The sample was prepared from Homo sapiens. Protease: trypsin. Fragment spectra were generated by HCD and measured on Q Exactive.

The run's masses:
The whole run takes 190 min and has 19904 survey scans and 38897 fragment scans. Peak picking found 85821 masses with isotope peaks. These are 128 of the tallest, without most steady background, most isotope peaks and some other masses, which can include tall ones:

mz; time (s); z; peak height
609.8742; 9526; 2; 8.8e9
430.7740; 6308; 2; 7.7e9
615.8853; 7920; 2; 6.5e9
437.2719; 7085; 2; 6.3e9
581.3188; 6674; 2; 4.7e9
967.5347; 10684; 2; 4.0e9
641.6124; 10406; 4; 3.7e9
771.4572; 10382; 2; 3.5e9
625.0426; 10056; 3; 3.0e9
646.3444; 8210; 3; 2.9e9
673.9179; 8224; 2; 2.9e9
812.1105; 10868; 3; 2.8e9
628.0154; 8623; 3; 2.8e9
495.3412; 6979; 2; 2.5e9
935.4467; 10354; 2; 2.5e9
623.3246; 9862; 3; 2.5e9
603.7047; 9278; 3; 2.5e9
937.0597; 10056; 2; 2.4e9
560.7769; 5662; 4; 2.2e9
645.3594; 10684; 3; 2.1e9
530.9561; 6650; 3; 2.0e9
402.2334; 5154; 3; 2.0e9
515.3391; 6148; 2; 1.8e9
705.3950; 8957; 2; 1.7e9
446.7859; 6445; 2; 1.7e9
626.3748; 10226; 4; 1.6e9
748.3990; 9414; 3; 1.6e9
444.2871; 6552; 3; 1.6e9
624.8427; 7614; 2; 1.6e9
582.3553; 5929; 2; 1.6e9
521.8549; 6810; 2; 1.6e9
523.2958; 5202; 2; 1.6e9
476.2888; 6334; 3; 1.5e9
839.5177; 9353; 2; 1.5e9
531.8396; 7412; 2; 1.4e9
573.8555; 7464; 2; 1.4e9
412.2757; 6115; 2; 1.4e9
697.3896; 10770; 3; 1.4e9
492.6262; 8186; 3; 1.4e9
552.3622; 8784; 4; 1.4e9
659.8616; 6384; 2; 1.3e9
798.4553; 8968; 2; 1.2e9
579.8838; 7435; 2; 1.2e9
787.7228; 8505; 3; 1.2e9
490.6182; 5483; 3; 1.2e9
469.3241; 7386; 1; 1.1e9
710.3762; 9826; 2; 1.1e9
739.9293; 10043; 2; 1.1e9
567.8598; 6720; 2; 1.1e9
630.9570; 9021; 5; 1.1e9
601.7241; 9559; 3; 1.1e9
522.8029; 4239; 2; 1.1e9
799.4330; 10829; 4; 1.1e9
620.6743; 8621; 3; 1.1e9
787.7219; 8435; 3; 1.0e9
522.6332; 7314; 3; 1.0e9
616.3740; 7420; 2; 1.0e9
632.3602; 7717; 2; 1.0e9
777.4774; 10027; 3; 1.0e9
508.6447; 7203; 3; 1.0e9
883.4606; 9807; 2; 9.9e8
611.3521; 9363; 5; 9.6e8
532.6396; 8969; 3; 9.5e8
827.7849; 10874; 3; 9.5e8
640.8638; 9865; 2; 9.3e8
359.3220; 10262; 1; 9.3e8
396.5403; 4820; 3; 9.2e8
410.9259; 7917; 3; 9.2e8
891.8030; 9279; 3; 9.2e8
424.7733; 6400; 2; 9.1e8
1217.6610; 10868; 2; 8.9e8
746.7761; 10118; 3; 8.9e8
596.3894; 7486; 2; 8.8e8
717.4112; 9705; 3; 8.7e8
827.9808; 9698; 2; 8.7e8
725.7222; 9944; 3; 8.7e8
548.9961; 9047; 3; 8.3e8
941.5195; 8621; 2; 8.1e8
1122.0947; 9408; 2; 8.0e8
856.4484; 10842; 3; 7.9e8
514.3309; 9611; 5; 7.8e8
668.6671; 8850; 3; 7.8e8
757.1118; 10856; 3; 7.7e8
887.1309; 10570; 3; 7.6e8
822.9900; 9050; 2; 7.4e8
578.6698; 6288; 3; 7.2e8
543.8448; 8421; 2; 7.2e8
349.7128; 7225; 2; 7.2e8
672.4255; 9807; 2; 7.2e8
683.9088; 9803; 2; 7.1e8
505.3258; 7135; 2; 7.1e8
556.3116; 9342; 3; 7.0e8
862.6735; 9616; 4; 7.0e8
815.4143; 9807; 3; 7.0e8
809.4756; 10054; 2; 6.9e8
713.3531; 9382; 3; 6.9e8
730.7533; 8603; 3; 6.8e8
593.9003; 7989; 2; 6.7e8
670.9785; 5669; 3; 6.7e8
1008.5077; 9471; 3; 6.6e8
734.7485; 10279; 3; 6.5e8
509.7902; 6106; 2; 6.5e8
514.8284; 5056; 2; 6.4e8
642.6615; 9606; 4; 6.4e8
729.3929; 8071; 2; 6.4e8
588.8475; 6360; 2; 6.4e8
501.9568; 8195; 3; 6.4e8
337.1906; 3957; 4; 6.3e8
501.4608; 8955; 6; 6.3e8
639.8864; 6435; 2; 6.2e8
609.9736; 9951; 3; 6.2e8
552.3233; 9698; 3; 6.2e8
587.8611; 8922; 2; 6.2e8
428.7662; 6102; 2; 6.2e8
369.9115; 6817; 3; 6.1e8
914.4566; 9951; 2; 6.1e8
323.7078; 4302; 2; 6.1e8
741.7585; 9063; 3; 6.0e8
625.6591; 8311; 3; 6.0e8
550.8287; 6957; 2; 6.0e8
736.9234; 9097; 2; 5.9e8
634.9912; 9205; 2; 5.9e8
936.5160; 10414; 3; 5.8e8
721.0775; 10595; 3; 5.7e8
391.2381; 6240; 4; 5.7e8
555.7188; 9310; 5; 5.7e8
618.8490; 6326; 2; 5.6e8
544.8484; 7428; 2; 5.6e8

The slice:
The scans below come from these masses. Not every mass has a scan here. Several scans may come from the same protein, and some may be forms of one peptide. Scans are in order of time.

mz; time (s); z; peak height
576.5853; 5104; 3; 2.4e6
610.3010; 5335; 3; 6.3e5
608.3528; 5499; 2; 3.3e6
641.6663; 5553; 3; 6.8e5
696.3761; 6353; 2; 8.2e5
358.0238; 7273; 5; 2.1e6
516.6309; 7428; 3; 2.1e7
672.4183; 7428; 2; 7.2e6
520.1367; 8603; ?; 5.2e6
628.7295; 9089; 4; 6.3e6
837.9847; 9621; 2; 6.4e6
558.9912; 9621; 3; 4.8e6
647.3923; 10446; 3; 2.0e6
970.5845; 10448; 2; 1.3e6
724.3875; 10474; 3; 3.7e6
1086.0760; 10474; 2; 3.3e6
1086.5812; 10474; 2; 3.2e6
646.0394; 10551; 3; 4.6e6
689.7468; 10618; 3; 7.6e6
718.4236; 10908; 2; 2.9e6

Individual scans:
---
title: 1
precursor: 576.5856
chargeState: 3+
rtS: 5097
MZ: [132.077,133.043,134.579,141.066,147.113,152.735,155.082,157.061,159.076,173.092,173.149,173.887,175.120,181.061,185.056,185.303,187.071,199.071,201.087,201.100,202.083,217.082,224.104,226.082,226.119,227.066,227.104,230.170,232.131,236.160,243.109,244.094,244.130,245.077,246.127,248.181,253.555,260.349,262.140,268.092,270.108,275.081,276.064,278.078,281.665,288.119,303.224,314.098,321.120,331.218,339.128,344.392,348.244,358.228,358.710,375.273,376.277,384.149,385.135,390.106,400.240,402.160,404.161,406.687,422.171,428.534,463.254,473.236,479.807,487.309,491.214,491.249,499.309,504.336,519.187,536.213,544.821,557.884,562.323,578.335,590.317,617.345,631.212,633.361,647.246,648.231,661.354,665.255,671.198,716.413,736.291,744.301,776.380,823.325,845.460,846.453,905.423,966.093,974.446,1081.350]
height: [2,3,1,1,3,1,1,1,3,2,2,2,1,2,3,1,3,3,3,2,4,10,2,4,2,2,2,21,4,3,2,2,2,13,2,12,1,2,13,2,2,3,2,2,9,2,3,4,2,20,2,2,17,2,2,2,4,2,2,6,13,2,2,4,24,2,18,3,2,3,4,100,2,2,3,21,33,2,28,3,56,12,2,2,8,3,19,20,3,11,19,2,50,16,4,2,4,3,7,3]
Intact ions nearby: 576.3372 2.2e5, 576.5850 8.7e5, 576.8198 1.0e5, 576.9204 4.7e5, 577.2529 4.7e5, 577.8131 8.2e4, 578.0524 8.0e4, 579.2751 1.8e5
Best hit: no reliable match

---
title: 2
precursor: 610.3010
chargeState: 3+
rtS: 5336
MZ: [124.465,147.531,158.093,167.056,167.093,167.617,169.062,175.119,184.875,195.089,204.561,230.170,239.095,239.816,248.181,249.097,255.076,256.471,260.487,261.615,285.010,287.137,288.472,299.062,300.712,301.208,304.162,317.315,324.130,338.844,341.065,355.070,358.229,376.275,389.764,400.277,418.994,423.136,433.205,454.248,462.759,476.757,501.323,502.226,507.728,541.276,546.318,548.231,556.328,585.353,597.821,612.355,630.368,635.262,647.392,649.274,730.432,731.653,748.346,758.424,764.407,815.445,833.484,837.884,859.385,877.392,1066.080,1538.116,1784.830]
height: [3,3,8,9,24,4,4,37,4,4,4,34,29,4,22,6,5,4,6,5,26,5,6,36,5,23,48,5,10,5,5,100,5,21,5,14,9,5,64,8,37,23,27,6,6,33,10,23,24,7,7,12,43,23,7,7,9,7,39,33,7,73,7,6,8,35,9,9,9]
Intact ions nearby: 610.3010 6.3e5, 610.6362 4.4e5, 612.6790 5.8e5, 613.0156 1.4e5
Best hit: [+229.1629]-AVTEQGHELSN[+0.9840]EER (prob. 99%)
Fragment matches: y1 = 175.119 | y2 = 304.162 | y3 = 433.205 | y4 = 548.231 | y5 = 635.262 | y6 = 748.346 | y7 = 877.392 | y8^2 = 507.728 | b1 = 301.208 | b2 = 400.277 | b3 = 501.323 | b4 = 630.368 | b5 = 758.424 | b6 = 815.445 | b7^2 = 476.757 | b8^2 = 541.276 | b9^2 = 597.821 | y1-NH3 = 158.093 | y2-NH3 = 287.137 | y7-H2O = 859.385 | b4-H2O = 612.355 | a5 = 730.432 | int(GH-CO) = 167.093 | int(GH) = 195.089 | int(GHE) = 324.130 | intact tag = 230.170

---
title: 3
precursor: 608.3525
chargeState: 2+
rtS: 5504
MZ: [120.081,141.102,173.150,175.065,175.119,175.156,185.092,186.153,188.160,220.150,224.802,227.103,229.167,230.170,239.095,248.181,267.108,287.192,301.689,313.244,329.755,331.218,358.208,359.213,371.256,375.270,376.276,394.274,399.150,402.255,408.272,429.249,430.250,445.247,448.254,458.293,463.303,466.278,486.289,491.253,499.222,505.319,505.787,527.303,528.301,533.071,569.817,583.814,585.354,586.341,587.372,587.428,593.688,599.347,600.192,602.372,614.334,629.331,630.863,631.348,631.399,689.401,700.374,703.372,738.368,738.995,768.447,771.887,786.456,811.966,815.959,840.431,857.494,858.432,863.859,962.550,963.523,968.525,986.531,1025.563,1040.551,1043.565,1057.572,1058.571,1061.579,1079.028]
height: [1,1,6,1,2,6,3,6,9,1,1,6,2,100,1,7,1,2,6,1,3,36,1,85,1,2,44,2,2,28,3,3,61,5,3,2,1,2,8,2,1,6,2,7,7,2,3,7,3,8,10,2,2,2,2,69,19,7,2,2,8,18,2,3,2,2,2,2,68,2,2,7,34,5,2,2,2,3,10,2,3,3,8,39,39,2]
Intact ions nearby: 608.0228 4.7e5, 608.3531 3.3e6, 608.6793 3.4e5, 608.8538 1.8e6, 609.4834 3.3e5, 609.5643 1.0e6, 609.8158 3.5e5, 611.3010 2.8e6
Best hit: [+229.1629]-EAPSPEK[+229.1629] (prob. 99%)
Fragment matches: y1 = 376.276 | y2 = 505.319 | y3 = 602.372 | y4 = 689.401 | y5 = 786.456 | y6 = 857.494 | y6^2 = 429.249 | b1 = 359.213 | b2 = 430.250 | b3 = 527.303 | b4 = 614.334 | b6 = 840.431 | y5-H2O = 768.447 | a1 = 331.218 | a2 = 402.255 | a4 = 586.341 | precursor-H2O^2 = 599.347 | int(PS) = 185.092 | int(PE) = 227.103 | intact tag = 230.170

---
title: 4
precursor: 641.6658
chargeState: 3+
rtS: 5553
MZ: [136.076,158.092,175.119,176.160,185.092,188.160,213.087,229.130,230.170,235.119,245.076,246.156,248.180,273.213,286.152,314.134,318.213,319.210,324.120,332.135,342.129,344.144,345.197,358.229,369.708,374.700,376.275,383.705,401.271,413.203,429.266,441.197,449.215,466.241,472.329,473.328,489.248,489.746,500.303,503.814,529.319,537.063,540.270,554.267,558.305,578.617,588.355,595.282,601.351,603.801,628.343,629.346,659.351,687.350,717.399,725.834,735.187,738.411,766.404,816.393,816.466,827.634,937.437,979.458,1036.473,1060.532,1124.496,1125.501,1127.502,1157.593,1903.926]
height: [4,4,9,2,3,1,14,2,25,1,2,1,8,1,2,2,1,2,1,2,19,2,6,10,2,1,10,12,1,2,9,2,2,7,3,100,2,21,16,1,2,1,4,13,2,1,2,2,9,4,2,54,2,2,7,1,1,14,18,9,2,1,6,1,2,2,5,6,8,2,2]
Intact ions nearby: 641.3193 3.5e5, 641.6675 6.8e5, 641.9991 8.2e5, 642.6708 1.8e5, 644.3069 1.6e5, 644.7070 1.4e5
Best hit: no peptide assigned

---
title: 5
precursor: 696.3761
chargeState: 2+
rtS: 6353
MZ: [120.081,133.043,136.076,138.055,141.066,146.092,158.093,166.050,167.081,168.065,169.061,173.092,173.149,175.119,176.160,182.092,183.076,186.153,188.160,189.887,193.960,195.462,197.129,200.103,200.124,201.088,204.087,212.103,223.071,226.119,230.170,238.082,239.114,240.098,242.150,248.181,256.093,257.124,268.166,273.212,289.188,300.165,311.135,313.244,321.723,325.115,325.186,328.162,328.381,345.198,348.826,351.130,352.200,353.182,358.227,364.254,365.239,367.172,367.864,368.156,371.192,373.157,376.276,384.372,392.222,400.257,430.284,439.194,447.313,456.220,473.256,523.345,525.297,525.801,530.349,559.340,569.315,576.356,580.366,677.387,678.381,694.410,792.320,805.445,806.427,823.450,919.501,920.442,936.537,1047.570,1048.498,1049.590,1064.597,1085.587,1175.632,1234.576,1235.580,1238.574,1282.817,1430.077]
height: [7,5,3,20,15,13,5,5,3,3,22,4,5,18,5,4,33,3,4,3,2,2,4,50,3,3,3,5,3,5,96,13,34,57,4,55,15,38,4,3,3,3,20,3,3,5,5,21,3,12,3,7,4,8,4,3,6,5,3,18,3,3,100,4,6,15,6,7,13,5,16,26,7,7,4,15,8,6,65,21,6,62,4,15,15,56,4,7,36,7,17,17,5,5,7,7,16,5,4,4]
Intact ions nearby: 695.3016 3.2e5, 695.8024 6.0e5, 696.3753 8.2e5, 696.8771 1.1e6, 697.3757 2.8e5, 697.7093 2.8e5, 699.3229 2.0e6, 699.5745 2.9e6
Best hit: AQQQLENGFK[+229.1629] (prob. 99%)
Fragment matches: y1 = 376.276 | y2 = 523.345 | y3 = 580.366 | y4 = 694.410 | y5 = 823.450 | y6 = 936.537 | y7 = 1064.597 | b2 = 200.103 | b3 = 328.162 | b4 = 456.220 | y4-NH3 = 677.387 | y5-H2O = 805.445 | y5-NH3 = 806.427 | y7-NH3 = 1047.570 | y8-NH3 = 1175.632 | b2-H2O = 182.092 | b2-NH3 = 183.076 | b3-NH3 = 311.135 | b4-NH3 = 439.194 | a3 = 300.165 | int(QL) = 242.150 | int(QQ) = 257.124 | int(QLE-H2O) = 353.182 | int(QLE) = 371.192 | F immonium = 120.081 | intact tag = 230.170

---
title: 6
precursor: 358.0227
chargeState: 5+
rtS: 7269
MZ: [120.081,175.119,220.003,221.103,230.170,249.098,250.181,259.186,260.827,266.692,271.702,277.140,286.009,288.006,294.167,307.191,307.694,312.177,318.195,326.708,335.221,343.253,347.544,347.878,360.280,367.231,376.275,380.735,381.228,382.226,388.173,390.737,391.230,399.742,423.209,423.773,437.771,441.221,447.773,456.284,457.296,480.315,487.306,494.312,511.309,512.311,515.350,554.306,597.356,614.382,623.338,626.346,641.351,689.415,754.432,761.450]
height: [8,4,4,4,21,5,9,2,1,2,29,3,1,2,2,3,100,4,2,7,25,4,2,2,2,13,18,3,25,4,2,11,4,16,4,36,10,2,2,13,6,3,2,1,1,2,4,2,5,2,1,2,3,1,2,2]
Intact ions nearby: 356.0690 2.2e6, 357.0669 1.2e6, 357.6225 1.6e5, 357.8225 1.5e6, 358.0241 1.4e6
Best hit: [+229.1629]-LRDFLLEHRK[+229.1629] via the M+1 peak (prob. 99%)
Fragment matches: y1 = 376.275 | y2^2 = 266.692 | y3^2 = 335.221 | y4^2 = 399.742 | y5^2 = 456.284 | b1 = 343.253 | b2^2 = 250.181 | b3 = 614.382 | b3^2 = 307.694 | b4 = 761.450 | b4^2 = 381.228 | b5^2 = 437.771 | b6^2 = 494.312 | y2-NH3 = 515.350 | y3-NH3^2 = 326.708 | y4-H2O^2 = 390.737 | y4-NH3^2 = 391.230 | y5-NH3^2 = 447.773 | b3-NH3 = 597.356 | int(HR) = 294.167 | int(EHR) = 423.209 | F immonium = 120.081 | intact tag = 230.170

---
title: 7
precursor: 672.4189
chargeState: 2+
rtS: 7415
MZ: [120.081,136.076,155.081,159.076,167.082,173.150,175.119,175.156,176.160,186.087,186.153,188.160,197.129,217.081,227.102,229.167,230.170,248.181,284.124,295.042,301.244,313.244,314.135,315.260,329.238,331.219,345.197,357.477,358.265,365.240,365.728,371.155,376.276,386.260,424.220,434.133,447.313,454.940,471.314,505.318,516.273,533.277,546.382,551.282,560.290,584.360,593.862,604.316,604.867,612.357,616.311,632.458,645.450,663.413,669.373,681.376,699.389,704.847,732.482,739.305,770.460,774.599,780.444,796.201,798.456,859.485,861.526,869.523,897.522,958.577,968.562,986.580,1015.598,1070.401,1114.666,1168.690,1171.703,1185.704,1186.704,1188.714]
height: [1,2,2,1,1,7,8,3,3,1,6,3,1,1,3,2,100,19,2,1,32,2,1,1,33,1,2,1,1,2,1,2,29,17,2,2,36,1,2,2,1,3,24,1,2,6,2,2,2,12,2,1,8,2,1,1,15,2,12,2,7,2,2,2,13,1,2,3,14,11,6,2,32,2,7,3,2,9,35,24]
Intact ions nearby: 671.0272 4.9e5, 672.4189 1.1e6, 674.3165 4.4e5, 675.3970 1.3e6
Best hit: [+229.1629]-VGPESVVAK[+229.1629] (prob. 99%)
Fragment matches: y1 = 376.276 | y2 = 447.313 | y3 = 546.382 | y4 = 645.450 | y5 = 732.482 | y6 = 861.526 | y7 = 958.577 | y8 = 1015.598 | b1 = 329.238 | b2 = 386.260 | b4 = 612.357 | b5 = 699.389 | b6 = 798.456 | b7 = 897.522 | b8 = 968.562 | b5-H2O = 681.376 | b6-H2O = 780.444 | a1 = 301.244 | a2 = 358.265 | a4 = 584.360 | a6 = 770.460 | precursor-H2O^2 = 663.413 | int(GP) = 155.081 | int(ES) = 217.081 | int(PE) = 227.102 | int(GPE) = 284.124 | int(PES) = 314.135 | int(GPES) = 371.155 | intact tag = 230.170

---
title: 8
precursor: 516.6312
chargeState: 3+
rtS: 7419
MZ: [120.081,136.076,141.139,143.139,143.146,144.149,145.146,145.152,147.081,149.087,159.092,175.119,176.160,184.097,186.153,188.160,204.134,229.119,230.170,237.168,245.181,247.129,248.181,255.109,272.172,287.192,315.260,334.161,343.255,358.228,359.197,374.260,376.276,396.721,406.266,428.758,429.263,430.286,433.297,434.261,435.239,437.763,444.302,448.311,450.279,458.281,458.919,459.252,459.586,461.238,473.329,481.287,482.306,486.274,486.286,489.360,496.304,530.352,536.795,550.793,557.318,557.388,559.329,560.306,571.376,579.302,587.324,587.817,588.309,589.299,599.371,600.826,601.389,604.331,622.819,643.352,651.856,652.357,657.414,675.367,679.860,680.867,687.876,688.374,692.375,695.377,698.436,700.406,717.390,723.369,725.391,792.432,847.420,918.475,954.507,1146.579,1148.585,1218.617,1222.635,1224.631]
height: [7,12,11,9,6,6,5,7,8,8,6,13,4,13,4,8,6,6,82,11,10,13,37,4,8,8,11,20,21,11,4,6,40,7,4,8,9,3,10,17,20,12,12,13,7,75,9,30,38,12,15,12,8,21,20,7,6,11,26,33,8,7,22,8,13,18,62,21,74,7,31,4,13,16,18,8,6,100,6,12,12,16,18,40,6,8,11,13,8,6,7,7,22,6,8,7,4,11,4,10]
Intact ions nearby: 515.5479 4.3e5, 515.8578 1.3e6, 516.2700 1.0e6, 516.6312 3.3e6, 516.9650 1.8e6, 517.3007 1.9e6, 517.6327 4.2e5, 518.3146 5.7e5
Best hit: no confident match

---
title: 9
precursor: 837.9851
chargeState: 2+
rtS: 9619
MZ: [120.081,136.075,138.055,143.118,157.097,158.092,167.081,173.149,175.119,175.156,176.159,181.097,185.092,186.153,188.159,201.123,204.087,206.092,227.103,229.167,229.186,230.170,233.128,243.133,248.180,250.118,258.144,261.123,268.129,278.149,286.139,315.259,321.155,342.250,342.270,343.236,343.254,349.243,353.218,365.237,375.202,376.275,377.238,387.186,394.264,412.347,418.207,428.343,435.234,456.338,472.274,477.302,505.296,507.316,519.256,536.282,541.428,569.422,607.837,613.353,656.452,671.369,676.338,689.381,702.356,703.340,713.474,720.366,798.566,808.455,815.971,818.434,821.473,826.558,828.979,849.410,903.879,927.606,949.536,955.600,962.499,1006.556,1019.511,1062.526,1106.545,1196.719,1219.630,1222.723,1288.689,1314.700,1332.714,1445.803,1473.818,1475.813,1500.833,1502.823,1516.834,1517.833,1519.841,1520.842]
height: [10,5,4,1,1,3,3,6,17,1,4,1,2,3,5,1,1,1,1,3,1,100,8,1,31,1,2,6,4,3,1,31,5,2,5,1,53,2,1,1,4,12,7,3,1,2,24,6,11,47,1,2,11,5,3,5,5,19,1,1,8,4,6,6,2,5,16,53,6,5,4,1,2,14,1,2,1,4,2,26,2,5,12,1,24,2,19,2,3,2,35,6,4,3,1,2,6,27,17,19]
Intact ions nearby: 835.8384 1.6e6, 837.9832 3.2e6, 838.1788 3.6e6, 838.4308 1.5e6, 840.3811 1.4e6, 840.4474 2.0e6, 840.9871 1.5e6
Best hit: [+229.1629]-ILISGLEPSTPYR (prob. 99%)
Fragment matches: y1 = 175.119 | y3 = 435.234 | y4 = 536.282 | y6 = 720.366 | y7 = 849.410 | y8 = 962.499 | y9 = 1019.511 | y10 = 1106.545 | y11 = 1219.630 | y12 = 1332.714 | b1 = 343.254 | b2 = 456.338 | b3 = 569.422 | b4 = 656.452 | b5 = 713.474 | b6 = 826.558 | b7 = 955.600 | y1-NH3 = 158.092 | y2-NH3 = 321.155 | y3-NH3 = 418.207 | y4-NH3 = 519.256 | y6-H2O = 702.356 | y6-NH3 = 703.340 | y12-H2O = 1314.700 | b10-H2O = 1222.723 | a1 = 315.259 | a2 = 428.343 | a3 = 541.428 | a6 = 798.566 | a7 = 927.606 | precursor-H2O^2 = 828.979 | int(PS-CO) = 157.097 | int(PS-H2O) = 167.081 | int(PS) = 185.092 | int(IS) = 201.123 | int(EP) = 227.103 | int(PY-CO) = 233.128 | int(LE) = 243.133 | int(ISG) = 258.144 | int(PY) = 261.123 | int(PST-H2O) = 268.129 | int(PST) = 286.139 | int(SGLE) = 387.186 | Y immonium = 136.075 | intact tag = 230.170

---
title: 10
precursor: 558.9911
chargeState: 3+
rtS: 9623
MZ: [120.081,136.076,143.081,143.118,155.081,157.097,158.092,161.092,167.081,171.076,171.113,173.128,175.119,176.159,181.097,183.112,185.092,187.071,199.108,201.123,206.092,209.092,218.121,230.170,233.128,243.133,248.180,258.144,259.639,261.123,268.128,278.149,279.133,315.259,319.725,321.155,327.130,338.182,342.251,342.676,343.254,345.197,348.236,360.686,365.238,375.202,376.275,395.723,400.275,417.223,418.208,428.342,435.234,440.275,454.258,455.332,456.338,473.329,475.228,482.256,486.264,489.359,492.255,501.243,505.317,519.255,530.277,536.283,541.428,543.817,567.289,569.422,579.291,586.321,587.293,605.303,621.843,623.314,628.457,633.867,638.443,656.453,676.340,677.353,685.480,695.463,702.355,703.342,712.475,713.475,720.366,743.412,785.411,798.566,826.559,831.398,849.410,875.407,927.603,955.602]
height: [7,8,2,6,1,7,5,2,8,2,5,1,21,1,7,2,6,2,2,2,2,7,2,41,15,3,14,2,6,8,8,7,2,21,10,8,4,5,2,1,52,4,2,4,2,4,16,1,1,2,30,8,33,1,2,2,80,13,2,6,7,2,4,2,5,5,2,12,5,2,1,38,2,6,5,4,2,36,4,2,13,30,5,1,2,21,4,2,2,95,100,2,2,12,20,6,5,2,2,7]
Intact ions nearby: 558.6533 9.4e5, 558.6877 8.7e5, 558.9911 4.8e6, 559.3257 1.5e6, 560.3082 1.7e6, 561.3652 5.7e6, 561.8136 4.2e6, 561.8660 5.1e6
The same neutral mass as scan 9, in a different charge state and at about the same time. The peaks in common include scan 9's b5, b6, b7, y1, y3, y4, y6 and y7.
Best hit: [+229.1629]-ILISGLEPSTPYR (prob. 99%)
Fragment matches: y1 = 175.119 | y2 = 338.182 | y3 = 435.234 | y3^2 = 218.121 | y4 = 536.283 | y5 = 623.314 | y6 = 720.366 | y6^2 = 360.686 | y7 = 849.410 | b1 = 343.254 | b2 = 456.338 | b3 = 569.422 | b4 = 656.453 | b5 = 713.475 | b6 = 826.559 | b7 = 955.602 | y1-NH3 = 158.092 | y2-NH3 = 321.155 | y3-H2O = 417.223 | y3-NH3 = 418.208 | y4-NH3 = 519.255 | y4-H2O^2 = 259.639 | y5-H2O = 605.303 | y6-H2O = 702.355 | y6-NH3 = 703.342 | y7-H2O = 831.398 | b4-H2O = 638.443 | b5-H2O = 695.463 | a1 = 315.259 | a2 = 428.342 | a3 = 541.428 | a4 = 628.457 | a5 = 685.480 | a6 = 798.566 | a7 = 927.603 | int(GL-CO) = 143.118 | int(PS-CO) = 157.097 | int(PS-H2O) = 167.081 | int(GL) = 171.113 | int(IS-CO) = 173.128 | int(TP-H2O) = 181.097 | int(IS-H2O) = 183.112 | int(PS) = 185.092 | int(TP) = 199.108 | int(IS) = 201.123 | int(PY-CO) = 233.128 | int(LE) = 243.133 | int(ISG) = 258.144 | int(PY) = 261.123 | Y immonium = 136.076 | intact tag = 230.170

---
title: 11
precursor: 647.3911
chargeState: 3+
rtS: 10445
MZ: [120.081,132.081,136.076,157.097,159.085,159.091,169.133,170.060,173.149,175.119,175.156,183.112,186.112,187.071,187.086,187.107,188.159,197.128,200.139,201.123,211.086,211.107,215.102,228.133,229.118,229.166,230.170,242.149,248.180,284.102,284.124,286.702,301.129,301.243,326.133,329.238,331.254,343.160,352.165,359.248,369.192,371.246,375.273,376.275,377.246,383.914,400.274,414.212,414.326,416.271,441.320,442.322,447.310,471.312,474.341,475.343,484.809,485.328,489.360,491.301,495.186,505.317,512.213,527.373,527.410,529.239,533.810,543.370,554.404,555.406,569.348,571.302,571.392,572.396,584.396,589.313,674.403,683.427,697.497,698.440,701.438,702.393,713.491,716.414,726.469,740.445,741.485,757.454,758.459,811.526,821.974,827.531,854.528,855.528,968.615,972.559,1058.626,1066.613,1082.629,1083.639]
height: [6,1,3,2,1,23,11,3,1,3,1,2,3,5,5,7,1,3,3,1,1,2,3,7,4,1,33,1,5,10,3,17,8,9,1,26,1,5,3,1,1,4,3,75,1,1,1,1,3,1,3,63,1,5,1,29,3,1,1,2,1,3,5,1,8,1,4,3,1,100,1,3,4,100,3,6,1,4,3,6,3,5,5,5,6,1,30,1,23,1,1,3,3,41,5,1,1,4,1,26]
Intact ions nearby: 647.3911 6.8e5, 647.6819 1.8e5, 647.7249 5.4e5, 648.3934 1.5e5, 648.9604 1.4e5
Best hit: [+229.1629]-VLIWNLDVGEPVK[+229.1629] (prob. 99%)
Fragment matches: y1 = 376.275 | y2 = 475.343 | y3 = 572.396 | y3^2 = 286.702 | y4 = 701.438 | y5 = 758.459 | y7 = 972.559 | b1 = 329.238 | b2 = 442.322 | b3 = 555.406 | b4 = 741.485 | b5 = 855.528 | b6 = 968.615 | b7 = 1083.639 | y1-NH3 = 359.248 | y4-H2O = 683.427 | y5-H2O = 740.445 | b7-NH3 = 1066.613 | a1 = 301.243 | a2 = 414.326 | a3 = 527.410 | a4 = 713.491 | a5 = 827.531 | int(VG) = 157.097 | int(PV-CO) = 169.133 | int(GE) = 187.071 | int(DV-CO) = 187.107 | int(PV) = 197.128 | int(NL-CO) = 200.139 | int(LD-CO) = 201.123 | int(DV) = 215.102 | int(NL) = 228.133 | int(LD) = 229.118 | int(GEP) = 284.124 | int(WN) = 301.129 | int(NLD) = 343.160 | int(IWN) = 414.212 | int(WNLD) = 529.239 | W immonium = 159.091 | intact tag = 230.170

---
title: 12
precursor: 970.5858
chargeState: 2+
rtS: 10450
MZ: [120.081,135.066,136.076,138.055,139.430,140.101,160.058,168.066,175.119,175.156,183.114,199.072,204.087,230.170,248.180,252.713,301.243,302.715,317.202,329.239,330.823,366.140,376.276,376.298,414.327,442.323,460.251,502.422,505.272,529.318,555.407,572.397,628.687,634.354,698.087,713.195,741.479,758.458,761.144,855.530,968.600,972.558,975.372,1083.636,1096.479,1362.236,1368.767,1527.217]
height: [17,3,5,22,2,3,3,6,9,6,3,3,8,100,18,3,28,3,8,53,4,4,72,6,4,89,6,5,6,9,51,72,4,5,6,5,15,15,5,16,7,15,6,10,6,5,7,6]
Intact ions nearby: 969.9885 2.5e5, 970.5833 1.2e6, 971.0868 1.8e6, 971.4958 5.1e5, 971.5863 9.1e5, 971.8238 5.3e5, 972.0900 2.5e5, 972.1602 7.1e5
Same neutral mass as scan 11, in a different charge state and at about the same time. Shared peaks include that scan's b4, b5, b6, b7, y1, y3, y5 and y7.
Best hit: [+229.1629]-VLIWNLDVGEPVK[+229.1629] (prob. 99%)
Fragment matches: y1 = 376.276 | y3 = 572.397 | y5 = 758.458 | y7 = 972.558 | b1 = 329.239 | b2 = 442.323 | b3 = 555.407 | b4 = 741.479 | b5 = 855.530 | b6 = 968.600 | b7 = 1083.636 | b10 = 1368.767 | a1 = 301.243 | a2 = 414.327 | intact tag = 230.170

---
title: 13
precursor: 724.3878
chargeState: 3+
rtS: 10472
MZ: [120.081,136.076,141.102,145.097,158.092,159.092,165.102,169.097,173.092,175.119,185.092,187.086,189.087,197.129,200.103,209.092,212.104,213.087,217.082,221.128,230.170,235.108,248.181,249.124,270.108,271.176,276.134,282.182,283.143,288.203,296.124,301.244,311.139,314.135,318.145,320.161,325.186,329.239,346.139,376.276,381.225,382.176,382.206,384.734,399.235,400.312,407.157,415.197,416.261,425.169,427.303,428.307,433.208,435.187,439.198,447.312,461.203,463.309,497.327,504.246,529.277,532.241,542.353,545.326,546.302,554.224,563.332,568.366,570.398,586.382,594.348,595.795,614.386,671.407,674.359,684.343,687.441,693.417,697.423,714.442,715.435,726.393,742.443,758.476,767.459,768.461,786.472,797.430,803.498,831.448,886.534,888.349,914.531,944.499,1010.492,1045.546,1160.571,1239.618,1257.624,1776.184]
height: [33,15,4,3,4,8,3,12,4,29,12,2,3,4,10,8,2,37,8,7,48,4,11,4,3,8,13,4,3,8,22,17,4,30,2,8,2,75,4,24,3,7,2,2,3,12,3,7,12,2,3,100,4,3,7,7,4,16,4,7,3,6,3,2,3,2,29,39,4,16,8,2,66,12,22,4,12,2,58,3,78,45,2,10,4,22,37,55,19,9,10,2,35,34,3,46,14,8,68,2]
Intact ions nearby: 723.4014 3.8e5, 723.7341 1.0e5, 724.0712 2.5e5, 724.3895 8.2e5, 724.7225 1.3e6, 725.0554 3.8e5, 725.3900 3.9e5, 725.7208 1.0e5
Best hit: [+229.1629]-VVWTAQPDTFAYFQLR (prob. 99%)
Fragment matches: y1 = 175.119 | y2 = 288.203 | y3 = 416.261 | y4 = 563.332 | y5 = 726.393 | y6 = 797.430 | y7 = 944.499 | y8 = 1045.546 | y9 = 1160.571 | y10 = 1257.624 | b1 = 329.239 | b2 = 428.307 | b3 = 614.386 | b4 = 715.435 | b5 = 786.472 | b6 = 914.531 | y1-NH3 = 158.092 | y2-NH3 = 271.176 | y3-NH3 = 399.235 | y4-NH3 = 546.302 | y10-H2O = 1239.618 | y11-H2O^2 = 684.343 | b4-H2O = 697.423 | b5-H2O = 768.461 | a1 = 301.244 | a2 = 400.312 | a4 = 687.441 | a5 = 758.476 | a6 = 886.534 | int(TA-CO) = 145.097 | int(TA) = 173.092 | int(PD-CO) = 185.092 | int(DT-CO) = 189.087 | int(AQ) = 200.103 | int(PD) = 213.087 | int(DT) = 217.082 | int(TF-CO) = 221.128 | int(AY) = 235.108 | int(TF) = 249.124 | int(FQ) = 276.134 | int(YF-CO) = 283.143 | int(PDT-H2O) = 296.124 | int(YF) = 311.139 | int(PDT) = 314.135 | int(TFA) = 320.161 | int(FAY) = 382.176 | int(DTFA) = 435.187 | int(YFQ) = 439.198 | int(PDTF) = 461.203 | int(PDTFA) = 532.241 | F immonium = 120.081 | Y immonium = 136.076 | W immonium = 159.092 | intact tag = 230.170

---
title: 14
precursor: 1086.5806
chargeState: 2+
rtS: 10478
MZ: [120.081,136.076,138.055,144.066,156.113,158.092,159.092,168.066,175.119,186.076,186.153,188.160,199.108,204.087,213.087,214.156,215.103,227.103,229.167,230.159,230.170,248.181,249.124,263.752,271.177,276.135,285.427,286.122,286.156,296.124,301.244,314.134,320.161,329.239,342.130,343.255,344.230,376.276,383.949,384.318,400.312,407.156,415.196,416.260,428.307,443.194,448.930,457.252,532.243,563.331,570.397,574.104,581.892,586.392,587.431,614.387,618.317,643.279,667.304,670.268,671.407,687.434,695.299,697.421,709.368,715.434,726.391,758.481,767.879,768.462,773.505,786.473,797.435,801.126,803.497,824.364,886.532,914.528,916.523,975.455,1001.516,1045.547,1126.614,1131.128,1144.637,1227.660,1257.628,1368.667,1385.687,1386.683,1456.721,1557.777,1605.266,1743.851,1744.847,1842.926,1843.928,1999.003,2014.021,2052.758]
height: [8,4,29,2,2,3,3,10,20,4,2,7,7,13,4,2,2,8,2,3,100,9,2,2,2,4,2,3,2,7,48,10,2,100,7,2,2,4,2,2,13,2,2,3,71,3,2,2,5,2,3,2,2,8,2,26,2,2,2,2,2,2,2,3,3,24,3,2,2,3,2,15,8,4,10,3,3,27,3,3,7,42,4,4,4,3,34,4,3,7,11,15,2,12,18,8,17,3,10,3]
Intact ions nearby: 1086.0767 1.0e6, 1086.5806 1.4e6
Best hit: [+229.1629]-VVWTAQPDTFAYFQLR via the M+1 peak (prob. 99%)
Fragment matches: y1 = 175.119 | y3 = 416.260 | y4 = 563.331 | y5 = 726.391 | y6 = 797.435 | y8 = 1045.547 | y10 = 1257.628 | y11 = 1385.687 | y12 = 1456.721 | y13 = 1557.777 | y14 = 1743.851 | y15 = 1842.926 | b1 = 329.239 | b2 = 428.307 | b3 = 614.387 | b4 = 715.434 | b5 = 786.473 | b6 = 914.528 | b8 = 1126.614 | b9 = 1227.660 | y1-NH3 = 158.092 | y2-NH3 = 271.177 | y5-NH3 = 709.368 | y11-NH3 = 1368.667 | b4-H2O = 697.421 | b5-H2O = 768.462 | a1 = 301.244 | a2 = 400.312 | a3 = 586.392 | a5 = 758.481 | a6 = 886.532 | int(PD) = 213.087 | int(TF) = 249.124 | int(FQ) = 276.135 | int(VW) = 286.156 | int(PDT-H2O) = 296.124 | int(PDT) = 314.134 | int(TFA) = 320.161 | int(PDTFA) = 532.243 | int(PDTFAY) = 695.299 | F immonium = 120.081 | Y immonium = 136.076 | W immonium = 159.092 | intact tag = 230.170 | y11 13C = 1386.683 | y14 13C = 1744.847 | y15 13C = 1843.928

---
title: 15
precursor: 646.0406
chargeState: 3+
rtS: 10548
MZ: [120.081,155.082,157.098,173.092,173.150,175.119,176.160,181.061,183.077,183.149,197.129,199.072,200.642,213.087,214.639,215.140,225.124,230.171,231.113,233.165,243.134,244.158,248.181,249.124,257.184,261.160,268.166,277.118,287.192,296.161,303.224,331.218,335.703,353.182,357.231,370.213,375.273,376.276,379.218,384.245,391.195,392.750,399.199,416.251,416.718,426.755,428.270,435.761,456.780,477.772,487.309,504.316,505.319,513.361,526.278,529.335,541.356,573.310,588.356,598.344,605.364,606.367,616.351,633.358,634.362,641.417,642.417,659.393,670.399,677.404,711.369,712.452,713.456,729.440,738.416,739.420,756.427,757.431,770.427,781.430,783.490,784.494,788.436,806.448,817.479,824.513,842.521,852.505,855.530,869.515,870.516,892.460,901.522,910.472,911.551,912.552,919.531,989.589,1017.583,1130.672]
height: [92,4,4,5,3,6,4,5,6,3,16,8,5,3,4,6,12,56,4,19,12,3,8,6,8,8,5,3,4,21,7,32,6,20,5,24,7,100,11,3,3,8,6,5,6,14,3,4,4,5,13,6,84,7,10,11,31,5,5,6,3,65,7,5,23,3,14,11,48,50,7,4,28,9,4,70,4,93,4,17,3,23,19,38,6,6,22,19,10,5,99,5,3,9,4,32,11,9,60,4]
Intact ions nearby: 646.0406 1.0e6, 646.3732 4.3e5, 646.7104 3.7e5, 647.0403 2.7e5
Best hit: [+229.1629]-TPIESLFIEATEK[+229.1629] (prob. 99%)
Fragment matches: y1 = 376.276 | y2 = 505.319 | y3 = 606.367 | y4 = 677.404 | y5 = 806.448 | y6 = 919.531 | b1 = 331.218 | b2 = 428.270 | b3 = 541.356 | b4 = 670.399 | b5 = 757.431 | b6 = 870.516 | b7 = 1017.583 | b8 = 1130.672 | y2-H2O = 487.309 | y2-H2O^2 = 244.158 | y3-H2O = 588.356 | y4-H2O = 659.393 | y5-H2O = 788.436 | y6-H2O = 901.522 | b5-H2O = 739.420 | b6-H2O = 852.505 | a1 = 303.224 | a3 = 513.361 | a5 = 729.440 | a6 = 842.521 | a7 = 989.589 | int(AT-H2O) = 155.082 | int(AT) = 173.092 | int(IE-CO) = 215.140 | int(IE-H2O) = 225.124 | int(LF-CO) = 233.165 | int(IE) = 243.134 | int(LF) = 261.160 | F immonium = 120.081 | intact tag = 230.171

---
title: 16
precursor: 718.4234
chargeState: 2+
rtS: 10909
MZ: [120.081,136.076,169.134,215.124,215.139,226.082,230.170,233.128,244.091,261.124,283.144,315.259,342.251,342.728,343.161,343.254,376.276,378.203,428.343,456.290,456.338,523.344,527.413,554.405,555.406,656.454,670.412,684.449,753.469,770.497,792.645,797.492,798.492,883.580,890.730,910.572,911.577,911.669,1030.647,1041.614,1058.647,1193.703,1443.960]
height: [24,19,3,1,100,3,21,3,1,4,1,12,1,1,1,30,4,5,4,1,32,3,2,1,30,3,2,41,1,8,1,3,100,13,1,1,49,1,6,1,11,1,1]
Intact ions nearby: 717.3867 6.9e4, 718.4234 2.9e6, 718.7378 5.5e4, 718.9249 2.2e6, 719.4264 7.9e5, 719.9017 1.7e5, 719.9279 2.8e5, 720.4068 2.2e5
Best hit: [+229.1629]-IIVENLFYPV (prob. 99%)
Fragment matches: y2 = 215.139 | y3 = 378.203 | b1 = 343.254 | b2 = 456.338 | b3 = 555.406 | b4 = 684.449 | b5 = 798.492 | b6 = 911.577 | b7 = 1058.647 | b7-NH3 = 1041.614 | a1 = 315.259 | a2 = 428.343 | a3 = 527.413 | a4 = 656.454 | a5 = 770.497 | a6 = 883.580 | a7 = 1030.647 | int(EN-H2O) = 226.082 | int(YP-CO) = 233.128 | int(EN) = 244.091 | int(YP) = 261.124 | int(VEN) = 343.161 | F immonium = 120.081 | Y immonium = 136.076 | intact tag = 230.170

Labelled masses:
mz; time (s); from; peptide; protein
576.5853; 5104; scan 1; not assigned; -
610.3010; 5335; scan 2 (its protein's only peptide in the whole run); [+229.1629]-AVTEQGHELSN[+0.9840]EER; YWHAB (rests on one peptide)
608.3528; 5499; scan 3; [+229.1629]-EAPSPEK[+229.1629]; MYO9B
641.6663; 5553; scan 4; not assigned; -
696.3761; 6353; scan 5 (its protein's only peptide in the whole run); AQQQLENGFK[+229.1629]; TRIP10 (rests on one peptide)
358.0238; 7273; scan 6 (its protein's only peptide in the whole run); [+229.1629]-LRDFLLEHRK[+229.1629] via the M+1 peak; STX18 (rests on one peptide)
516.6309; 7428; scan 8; not assigned; -
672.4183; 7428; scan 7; [+229.1629]-VGPESVVAK[+229.1629]; TNXB
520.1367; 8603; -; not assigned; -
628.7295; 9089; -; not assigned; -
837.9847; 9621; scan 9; [+229.1629]-ILISGLEPSTPYR; TNXB (or a close relative)
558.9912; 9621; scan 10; [+229.1629]-ILISGLEPSTPYR; TNXB (or a close relative)
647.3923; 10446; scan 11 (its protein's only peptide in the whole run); [+229.1629]-VLIWNLDVGEPVK[+229.1629]; CORO2B (rests on one peptide)
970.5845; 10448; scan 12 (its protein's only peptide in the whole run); [+229.1629]-VLIWNLDVGEPVK[+229.1629]; CORO2B (rests on one peptide)
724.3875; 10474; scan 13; [+229.1629]-VVWTAQPDTFAYFQLR; TNXB
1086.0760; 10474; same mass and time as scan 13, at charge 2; [+229.1629]-VVWTAQPDTFAYFQLR; TNXB
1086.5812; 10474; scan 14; [+229.1629]-VVWTAQPDTFAYFQLR via the M+1 peak; TNXB
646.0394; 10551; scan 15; [+229.1629]-TPIESLFIEATEK[+229.1629]; MYO9B
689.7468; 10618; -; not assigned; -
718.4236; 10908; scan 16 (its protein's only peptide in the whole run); [+229.1629]-IIVENLFYPV; PTBP1 (rests on one peptide)

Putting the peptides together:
- Scans 3 and 15: 2 peptides of Unconventional myosin-IXb (MYO9B, Q13459). These scans cover residues 1119-1125 and 1530-1542 of its 2157 residues.
- Scans 7, 9, 10, 13 and 14: 3 peptides of Tenascin-X (TNXB, P22105). These scans cover residues 979-994, 1338-1346 and 3609-3621 of its 4244 residues. 1 of the peptides could also come from a close relative.